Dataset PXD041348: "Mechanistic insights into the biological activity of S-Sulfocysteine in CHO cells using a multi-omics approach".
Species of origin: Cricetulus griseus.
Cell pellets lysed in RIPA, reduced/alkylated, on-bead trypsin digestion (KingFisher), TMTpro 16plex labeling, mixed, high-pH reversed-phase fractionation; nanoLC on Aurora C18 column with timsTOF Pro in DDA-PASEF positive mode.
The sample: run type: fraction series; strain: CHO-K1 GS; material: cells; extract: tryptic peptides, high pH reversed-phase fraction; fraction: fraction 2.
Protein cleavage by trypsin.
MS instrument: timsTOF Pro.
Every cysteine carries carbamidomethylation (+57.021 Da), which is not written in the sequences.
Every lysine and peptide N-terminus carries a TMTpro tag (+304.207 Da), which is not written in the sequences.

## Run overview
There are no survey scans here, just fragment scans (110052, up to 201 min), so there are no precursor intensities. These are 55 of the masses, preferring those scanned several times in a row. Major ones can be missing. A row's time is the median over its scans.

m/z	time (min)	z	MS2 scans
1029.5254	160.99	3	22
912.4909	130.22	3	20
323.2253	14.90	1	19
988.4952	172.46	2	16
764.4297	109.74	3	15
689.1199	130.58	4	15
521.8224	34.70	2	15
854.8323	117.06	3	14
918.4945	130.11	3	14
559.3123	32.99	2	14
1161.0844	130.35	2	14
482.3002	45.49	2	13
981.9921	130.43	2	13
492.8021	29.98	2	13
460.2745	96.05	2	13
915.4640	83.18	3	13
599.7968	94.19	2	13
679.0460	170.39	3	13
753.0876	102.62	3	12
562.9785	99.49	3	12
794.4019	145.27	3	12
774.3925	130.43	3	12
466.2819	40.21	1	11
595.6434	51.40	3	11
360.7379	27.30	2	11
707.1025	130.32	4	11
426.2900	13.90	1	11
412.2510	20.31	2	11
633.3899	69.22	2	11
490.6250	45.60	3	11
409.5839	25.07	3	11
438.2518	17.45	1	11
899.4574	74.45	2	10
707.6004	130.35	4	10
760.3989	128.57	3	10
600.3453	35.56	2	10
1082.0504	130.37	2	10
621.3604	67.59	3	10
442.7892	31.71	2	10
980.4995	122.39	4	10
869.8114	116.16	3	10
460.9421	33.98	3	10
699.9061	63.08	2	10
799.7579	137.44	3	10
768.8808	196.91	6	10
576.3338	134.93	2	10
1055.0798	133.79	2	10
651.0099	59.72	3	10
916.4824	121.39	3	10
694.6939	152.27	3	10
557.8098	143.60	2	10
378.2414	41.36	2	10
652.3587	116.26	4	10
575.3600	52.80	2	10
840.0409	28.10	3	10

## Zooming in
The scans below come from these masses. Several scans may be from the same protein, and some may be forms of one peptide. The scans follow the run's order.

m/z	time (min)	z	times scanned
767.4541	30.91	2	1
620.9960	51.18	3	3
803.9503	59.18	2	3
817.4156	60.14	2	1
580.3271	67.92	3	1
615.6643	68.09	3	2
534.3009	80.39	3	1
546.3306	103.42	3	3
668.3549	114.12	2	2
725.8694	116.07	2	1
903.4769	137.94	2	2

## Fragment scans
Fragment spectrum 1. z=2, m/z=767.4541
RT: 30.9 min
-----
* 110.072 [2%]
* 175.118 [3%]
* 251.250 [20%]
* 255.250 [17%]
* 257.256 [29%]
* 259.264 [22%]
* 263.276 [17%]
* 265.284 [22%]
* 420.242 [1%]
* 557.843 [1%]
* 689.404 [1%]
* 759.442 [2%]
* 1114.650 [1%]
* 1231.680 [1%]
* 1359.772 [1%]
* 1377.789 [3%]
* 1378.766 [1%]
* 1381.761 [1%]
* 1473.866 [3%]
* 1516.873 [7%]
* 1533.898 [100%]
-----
Annotated peaks: none made
First choice: unknown

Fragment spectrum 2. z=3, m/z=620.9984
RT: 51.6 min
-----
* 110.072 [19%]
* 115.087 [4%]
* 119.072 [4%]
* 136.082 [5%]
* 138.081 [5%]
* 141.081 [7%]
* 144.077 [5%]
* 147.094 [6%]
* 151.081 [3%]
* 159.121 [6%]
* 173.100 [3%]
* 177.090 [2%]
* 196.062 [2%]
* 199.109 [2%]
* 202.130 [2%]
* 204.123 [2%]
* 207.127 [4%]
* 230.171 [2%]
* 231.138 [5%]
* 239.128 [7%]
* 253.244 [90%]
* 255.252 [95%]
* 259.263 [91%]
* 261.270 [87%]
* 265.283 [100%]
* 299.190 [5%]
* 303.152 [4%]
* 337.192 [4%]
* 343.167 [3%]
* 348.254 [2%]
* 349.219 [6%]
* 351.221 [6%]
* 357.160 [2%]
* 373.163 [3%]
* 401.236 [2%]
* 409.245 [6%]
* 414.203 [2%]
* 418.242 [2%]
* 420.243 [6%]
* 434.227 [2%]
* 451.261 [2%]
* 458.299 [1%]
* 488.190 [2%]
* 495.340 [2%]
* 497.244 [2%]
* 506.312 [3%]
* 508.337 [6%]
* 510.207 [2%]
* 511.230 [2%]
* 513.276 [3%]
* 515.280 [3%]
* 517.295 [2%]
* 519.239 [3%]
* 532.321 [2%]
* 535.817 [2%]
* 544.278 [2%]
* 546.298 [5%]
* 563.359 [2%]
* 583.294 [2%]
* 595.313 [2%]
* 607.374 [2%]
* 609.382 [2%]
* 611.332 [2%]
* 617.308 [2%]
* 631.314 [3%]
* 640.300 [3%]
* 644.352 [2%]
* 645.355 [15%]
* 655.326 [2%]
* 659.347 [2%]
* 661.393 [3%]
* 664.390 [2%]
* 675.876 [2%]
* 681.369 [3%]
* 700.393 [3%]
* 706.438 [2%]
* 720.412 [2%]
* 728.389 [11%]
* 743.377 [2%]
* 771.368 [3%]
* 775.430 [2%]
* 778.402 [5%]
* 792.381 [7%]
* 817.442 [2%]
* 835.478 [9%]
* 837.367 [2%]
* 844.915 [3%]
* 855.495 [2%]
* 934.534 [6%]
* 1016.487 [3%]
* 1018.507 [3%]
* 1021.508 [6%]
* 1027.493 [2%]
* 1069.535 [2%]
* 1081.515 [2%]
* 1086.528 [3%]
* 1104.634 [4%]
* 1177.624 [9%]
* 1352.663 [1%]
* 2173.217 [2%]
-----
Annotated peaks: 508.34 -> y2, 609.38 -> y3, 835.48 -> y5, 418.24 -> y5++, 420.24 -> b1, 517.30 -> b2, 645.36 -> b4, 792.38 -> b5, 720.41 -> y4-H2O, 728.39 -> b5-CH4SO, 110.07 -> imm H
First choice: DPAGM(ox)PHPETGK [90%]

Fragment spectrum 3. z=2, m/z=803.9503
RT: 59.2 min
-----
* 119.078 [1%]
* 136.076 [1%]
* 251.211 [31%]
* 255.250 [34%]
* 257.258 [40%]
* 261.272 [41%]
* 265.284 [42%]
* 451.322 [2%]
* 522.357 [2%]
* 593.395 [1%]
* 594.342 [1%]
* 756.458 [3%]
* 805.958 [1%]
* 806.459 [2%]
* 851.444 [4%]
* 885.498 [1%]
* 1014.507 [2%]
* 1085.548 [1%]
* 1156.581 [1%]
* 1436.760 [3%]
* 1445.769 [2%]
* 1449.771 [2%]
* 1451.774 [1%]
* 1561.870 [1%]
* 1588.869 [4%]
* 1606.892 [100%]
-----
Annotated peaks: 451.32 -> y1, 522.36 -> y2, 593.40 -> y3, 756.46 -> y4, 885.50 -> y5, 594.34 -> b3, 851.44 -> b5, 1014.51 -> b6, 1085.55 -> b7, 1156.58 -> b8, 1606.89 -> precursor, 136.08 -> imm Y
First choice: TSTQEYAAK [90%]

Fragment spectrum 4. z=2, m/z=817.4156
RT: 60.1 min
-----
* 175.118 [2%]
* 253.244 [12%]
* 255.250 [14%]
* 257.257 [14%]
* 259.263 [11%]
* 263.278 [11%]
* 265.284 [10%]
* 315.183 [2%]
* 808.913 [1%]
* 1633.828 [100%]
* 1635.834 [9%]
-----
Annotated peaks: 175.12 -> y1, 808.91 -> precursor-NH3++, 1633.83 -> precursor
First choice: AECLNPAQPSSR [60%]

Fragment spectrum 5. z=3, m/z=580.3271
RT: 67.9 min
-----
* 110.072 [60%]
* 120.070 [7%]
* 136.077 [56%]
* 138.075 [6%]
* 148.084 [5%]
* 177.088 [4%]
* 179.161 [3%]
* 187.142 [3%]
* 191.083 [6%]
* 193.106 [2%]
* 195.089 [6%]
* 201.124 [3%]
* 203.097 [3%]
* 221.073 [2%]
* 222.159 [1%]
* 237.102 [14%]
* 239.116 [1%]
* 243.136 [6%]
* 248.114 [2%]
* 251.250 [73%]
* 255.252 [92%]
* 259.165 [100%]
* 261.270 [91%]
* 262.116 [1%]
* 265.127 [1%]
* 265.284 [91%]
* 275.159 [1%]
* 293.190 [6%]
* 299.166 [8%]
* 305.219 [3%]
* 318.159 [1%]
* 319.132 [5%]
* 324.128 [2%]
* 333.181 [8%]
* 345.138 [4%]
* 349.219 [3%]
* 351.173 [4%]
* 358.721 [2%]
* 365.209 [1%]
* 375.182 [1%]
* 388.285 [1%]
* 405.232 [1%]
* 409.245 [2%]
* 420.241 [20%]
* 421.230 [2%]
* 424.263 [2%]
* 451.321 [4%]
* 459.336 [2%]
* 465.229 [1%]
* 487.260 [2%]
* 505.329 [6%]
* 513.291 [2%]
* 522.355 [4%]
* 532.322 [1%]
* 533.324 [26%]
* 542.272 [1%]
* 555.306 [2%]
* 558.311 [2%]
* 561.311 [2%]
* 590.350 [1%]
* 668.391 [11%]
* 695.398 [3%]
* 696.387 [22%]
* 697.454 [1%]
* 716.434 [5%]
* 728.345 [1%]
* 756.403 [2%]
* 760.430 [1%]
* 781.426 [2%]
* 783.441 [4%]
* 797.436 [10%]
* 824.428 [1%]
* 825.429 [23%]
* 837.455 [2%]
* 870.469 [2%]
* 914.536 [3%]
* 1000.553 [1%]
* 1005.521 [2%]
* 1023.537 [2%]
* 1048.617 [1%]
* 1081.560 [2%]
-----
Annotated peaks: 451.32 -> y1, 522.36 -> y2, 716.43 -> y4, 358.72 -> y4++, 409.25 -> y5++, 914.54 -> y6, 420.24 -> b1, 533.32 -> b2, 696.39 -> b3, 825.43 -> b4, 1023.54 -> b6, 513.29 -> y7-H2O++, 1005.52 -> b6-H2O, 505.33 -> a2, 668.39 -> a3, 797.44 -> a4, 110.07 -> imm H, 136.08 -> imm Y
First choice: DLYEPTHGAK [99%]

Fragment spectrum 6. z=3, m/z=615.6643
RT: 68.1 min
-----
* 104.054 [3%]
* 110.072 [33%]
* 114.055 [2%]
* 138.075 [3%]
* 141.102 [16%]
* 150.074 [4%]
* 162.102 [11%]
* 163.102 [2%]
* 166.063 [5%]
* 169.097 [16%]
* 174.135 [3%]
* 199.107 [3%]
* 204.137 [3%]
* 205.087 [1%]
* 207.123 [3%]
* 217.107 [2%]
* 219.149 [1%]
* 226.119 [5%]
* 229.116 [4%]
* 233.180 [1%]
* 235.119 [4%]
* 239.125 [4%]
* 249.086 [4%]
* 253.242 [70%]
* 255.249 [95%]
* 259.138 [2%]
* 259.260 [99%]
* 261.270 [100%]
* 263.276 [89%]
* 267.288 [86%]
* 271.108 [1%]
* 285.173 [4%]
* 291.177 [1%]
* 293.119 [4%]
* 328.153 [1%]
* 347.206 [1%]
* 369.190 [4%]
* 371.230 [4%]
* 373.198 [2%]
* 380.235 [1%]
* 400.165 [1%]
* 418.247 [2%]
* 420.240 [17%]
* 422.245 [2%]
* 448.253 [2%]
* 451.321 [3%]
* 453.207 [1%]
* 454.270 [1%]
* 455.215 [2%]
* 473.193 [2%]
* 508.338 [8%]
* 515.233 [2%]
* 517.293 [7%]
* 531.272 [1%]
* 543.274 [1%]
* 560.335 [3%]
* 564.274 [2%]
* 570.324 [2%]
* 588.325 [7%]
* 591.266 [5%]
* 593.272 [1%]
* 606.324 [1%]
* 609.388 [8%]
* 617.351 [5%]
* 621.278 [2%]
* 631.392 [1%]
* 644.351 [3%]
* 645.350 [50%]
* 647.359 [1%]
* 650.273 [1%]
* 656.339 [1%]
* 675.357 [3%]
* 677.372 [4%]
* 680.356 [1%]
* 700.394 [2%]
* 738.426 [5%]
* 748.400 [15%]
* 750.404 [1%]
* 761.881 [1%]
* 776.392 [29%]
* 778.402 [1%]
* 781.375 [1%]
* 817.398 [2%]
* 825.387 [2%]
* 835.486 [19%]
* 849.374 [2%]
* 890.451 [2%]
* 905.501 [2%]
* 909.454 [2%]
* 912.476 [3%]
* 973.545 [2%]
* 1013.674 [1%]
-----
Relative to scan 2, the neutral mass is about 16.00 Da lighter. Recurring here: that scan's b1, b2, b4, y2, y3, y5 and y5++. Shifted by that mass: scan 2's b5 to 776.39.
Annotated peaks: 451.32 -> y1, 508.34 -> y2, 609.39 -> y3, 738.43 -> y4, 835.49 -> y5, 418.25 -> y5++, 420.24 -> b1, 517.29 -> b2, 588.33 -> b3, 645.35 -> b4, 776.39 -> b5, 656.34 -> y10-NH3++, 570.32 -> b3-H2O, 560.34 -> a3, 748.40 -> a5, 226.12 -> internal PAG, 591.27 -> internal PAGMPH, 104.05 -> imm M, 110.07 -> imm H
First choice: DPAGMPHPETGK [99%]

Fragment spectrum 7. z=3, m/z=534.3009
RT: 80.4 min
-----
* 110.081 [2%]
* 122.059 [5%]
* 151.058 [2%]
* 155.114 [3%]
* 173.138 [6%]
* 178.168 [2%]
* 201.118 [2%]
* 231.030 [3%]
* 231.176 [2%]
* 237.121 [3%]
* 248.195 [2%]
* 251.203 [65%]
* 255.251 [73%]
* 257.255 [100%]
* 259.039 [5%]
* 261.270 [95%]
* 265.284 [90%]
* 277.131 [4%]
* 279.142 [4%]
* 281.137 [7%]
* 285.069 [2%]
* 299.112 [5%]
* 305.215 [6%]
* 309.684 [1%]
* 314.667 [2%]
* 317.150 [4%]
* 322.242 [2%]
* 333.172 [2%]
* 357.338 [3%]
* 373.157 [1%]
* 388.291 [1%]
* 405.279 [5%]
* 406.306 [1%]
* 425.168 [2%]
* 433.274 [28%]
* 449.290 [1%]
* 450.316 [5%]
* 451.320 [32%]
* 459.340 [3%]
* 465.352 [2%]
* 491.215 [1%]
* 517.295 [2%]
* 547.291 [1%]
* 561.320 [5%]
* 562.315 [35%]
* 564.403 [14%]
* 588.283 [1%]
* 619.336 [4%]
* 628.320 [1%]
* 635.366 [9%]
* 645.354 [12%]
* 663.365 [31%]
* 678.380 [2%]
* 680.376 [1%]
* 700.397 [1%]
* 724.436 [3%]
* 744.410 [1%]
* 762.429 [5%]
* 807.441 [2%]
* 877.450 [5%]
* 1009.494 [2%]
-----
Annotated peaks: 451.32 -> y1, 564.40 -> y2, 724.44 -> y3, 433.27 -> b1, 562.32 -> b2, 663.37 -> b3, 762.43 -> b4, 877.45 -> b5, 645.35 -> b3-H2O, 744.41 -> b4-H2O, 405.28 -> a1, 635.37 -> a3, 305.22 -> whole tag
First choice: QETVDCLK [99%]

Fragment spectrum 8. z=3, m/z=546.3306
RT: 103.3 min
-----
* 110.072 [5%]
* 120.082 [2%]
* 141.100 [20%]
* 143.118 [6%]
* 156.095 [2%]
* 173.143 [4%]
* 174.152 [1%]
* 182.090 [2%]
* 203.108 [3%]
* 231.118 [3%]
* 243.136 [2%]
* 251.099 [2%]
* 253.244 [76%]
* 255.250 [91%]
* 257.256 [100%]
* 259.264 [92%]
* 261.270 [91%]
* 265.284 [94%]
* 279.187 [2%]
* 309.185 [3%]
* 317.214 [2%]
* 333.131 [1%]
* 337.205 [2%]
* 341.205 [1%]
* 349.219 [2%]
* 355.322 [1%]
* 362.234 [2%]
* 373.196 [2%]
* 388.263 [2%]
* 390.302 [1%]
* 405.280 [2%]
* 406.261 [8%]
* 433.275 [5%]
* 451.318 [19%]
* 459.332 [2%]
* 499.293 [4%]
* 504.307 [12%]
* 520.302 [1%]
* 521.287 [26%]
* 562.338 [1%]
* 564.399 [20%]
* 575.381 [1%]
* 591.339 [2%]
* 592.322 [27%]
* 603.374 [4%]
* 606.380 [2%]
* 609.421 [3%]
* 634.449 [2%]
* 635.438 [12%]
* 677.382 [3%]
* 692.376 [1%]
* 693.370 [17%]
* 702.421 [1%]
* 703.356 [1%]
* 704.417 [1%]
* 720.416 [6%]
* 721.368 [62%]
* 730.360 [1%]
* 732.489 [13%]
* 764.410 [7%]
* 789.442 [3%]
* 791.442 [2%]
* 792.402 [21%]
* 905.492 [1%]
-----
Annotated peaks: 451.32 -> y1, 564.40 -> y2, 635.44 -> y3, 732.49 -> y4, 406.26 -> b1, 521.29 -> b2, 592.32 -> b3, 721.37 -> b4, 792.40 -> b5, 905.49 -> b6, 703.36 -> b4-H2O, 693.37 -> a4, 764.41 -> a5
First choice: TDAEALPALK [99%]

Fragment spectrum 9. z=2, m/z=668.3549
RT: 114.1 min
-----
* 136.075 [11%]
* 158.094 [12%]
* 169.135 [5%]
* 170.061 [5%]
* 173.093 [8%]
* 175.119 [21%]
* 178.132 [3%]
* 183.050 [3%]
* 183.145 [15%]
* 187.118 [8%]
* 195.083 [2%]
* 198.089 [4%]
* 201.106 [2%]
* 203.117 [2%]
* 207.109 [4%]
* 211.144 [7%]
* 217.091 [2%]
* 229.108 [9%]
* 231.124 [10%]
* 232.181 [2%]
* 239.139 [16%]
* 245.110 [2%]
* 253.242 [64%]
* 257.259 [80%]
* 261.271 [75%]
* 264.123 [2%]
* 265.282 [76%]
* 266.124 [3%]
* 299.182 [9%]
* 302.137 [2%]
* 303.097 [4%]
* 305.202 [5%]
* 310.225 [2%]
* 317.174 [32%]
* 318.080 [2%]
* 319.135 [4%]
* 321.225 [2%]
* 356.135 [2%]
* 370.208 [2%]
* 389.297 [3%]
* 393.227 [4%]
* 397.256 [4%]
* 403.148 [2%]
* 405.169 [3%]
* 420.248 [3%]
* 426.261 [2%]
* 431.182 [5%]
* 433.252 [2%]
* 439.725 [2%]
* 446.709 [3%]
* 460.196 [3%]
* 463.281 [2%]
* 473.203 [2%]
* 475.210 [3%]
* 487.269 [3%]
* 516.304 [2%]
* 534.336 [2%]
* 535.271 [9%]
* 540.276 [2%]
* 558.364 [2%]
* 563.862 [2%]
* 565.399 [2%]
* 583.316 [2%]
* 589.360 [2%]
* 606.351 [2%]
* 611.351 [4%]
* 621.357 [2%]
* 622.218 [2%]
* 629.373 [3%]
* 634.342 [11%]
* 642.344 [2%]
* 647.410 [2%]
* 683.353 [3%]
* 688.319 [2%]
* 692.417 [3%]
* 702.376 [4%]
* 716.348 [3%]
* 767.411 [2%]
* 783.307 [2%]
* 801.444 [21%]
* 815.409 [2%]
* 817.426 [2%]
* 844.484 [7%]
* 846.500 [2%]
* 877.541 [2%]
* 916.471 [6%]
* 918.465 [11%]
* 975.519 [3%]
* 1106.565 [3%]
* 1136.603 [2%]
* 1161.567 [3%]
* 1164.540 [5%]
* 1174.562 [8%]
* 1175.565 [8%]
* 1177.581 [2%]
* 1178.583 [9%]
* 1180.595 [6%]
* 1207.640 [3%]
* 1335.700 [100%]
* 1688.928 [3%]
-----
Annotated peaks: 175.12 -> y1, 702.38 -> y5, 801.44 -> y6, 916.47 -> y7, 420.25 -> b1, 535.27 -> b2, 634.34 -> b3, 844.48 -> b5, 975.52 -> b6, 158.09 -> y1-NH3, 475.21 -> y3-NH3, 606.35 -> a3
First choice: DDVPLMWR [75%]

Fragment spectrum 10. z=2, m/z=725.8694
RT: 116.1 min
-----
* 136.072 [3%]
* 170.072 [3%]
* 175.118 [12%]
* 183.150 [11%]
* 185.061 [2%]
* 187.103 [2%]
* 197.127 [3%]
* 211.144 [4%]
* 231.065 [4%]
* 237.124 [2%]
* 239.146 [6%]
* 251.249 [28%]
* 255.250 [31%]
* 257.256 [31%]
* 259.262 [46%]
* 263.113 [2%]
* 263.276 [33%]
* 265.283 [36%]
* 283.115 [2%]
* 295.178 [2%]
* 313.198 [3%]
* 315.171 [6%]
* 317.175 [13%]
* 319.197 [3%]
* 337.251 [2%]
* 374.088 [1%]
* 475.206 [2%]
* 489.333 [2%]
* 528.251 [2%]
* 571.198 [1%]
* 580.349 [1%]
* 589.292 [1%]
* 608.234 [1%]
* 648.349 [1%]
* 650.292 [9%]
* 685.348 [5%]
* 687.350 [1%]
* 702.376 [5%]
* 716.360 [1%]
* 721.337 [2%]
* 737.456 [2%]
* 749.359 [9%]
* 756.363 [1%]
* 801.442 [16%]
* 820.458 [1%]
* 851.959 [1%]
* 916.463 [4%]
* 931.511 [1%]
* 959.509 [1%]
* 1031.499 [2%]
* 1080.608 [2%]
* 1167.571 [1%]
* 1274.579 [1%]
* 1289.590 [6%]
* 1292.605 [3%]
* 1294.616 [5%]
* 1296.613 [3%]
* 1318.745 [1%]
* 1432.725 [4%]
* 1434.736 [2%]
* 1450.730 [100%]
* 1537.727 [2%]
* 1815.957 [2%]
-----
Annotated peaks: 175.12 -> y1, 702.38 -> y5, 801.44 -> y6, 916.46 -> y7, 1031.50 -> y8, 650.29 -> b3, 749.36 -> b4, 959.51 -> b6, 475.21 -> y3-NH3, 685.35 -> y5-NH3, 1450.73 -> precursor
First choice: DDDVPLMWR [90%]

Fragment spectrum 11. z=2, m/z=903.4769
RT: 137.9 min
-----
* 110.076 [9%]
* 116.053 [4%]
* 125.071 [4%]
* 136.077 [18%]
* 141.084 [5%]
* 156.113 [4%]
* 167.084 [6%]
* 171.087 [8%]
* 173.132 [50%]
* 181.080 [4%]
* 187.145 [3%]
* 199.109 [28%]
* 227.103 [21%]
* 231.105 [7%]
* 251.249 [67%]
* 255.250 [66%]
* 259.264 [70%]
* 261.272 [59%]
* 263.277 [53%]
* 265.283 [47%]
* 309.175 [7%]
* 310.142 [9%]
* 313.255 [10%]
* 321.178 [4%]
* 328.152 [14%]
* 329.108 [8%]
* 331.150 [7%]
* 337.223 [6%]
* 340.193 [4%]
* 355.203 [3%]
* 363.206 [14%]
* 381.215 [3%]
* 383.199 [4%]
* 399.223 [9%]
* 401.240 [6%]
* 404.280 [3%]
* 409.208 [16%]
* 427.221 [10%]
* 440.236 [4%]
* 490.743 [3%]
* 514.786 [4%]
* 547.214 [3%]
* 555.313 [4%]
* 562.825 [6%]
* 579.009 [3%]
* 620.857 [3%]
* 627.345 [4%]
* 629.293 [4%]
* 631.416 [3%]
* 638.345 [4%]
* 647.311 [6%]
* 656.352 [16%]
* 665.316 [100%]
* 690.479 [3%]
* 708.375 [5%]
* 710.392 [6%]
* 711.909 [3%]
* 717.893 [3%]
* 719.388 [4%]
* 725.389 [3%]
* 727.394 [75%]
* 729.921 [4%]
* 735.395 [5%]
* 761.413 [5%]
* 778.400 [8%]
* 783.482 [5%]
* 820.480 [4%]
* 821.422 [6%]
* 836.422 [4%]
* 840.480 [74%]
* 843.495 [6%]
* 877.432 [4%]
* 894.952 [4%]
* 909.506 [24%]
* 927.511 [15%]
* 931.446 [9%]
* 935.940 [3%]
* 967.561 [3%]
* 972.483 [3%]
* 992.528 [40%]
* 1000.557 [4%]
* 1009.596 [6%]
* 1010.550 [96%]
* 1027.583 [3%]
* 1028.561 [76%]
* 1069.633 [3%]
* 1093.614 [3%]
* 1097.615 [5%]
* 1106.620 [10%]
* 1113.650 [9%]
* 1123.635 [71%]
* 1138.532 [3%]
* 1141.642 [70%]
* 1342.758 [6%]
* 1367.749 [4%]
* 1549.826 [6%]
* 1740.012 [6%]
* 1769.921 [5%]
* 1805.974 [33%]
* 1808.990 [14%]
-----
Annotated peaks: 665.32 -> y6, 778.40 -> y7, 555.31 -> b2, 656.35 -> b3, 727.39 -> b4, 840.48 -> b5, 927.51 -> b6, 1028.56 -> b7, 1141.64 -> b8, 1367.75 -> b10, 647.31 -> y6-H2O, 638.35 -> b3-H2O, 909.51 -> b6-H2O, 1010.55 -> b7-H2O, 1123.64 -> b8-H2O, 1113.65 -> a8, 199.11 -> internal PE-CO, 227.10 -> internal PE, 310.14 -> internal PET-H2O, 328.15 -> internal PET, 399.22 -> internal STIP, 427.22 -> internal PETV, 136.08 -> imm Y
First choice: SYTAISTIPETVGY [99%]

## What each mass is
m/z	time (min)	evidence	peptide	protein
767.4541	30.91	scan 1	unknown	-
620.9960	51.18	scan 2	DPAGM(ox)PHPETGK	Bifunctional 3'-phosphoadenosine 5'-phosphosulfate synthase 1 (A0A9J7HAI8)
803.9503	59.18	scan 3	TSTQEYAAK	a variant or close relative of calcium/calmodulin-dependent protein kinase (A0A8C2ME85)
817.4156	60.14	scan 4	AECLNPAQPSSR (uncertain)	Nidogen-1 (A0A8C2LYQ4), if the peptide is right
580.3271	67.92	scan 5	DLYEPTHGAK	Bifunctional 3'-phosphoadenosine 5'-phosphosulfate synthase 1 (A0A9J7HAI8)
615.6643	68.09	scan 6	DPAGMPHPETGK	Bifunctional 3'-phosphoadenosine 5'-phosphosulfate synthase 1 (A0A9J7HAI8)
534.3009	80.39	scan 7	QETVDCLK	calcium/calmodulin-dependent protein kinase (A0A8C2ME85)
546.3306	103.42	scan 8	TDAEALPALK	Bifunctional 3'-phosphoadenosine 5'-phosphosulfate synthase 1 (A0A9J7HAI8)
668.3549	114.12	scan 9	DDVPLMWR (uncertain)	Bifunctional 3'-phosphoadenosine 5'-phosphosulfate synthase 1 (A0A9J7HAI8), if the peptide is right
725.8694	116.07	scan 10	DDDVPLMWR	Bifunctional 3'-phosphoadenosine 5'-phosphosulfate synthase 1 (A0A9J7HAI8)
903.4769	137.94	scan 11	SYTAISTIPETVGY	Nidogen-1 (A0A8C2LYQ4)

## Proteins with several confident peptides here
- Scans 2, 5, 6, 8 and 10: 4 peptides of Bifunctional 3'-phosphoadenosine 5'-phosphosulfate synthase 1 (LOC100762413, A0A9J7HAI8). These scans cover residues 249-258, 460-468 and 523-544 of its 628 residues. Scan 9 may belong here too.
- Scans 3 and 7: 2 peptides of calcium/calmodulin-dependent protein kinase (LOC100752268, A0A8C2ME85) or of its close relatives.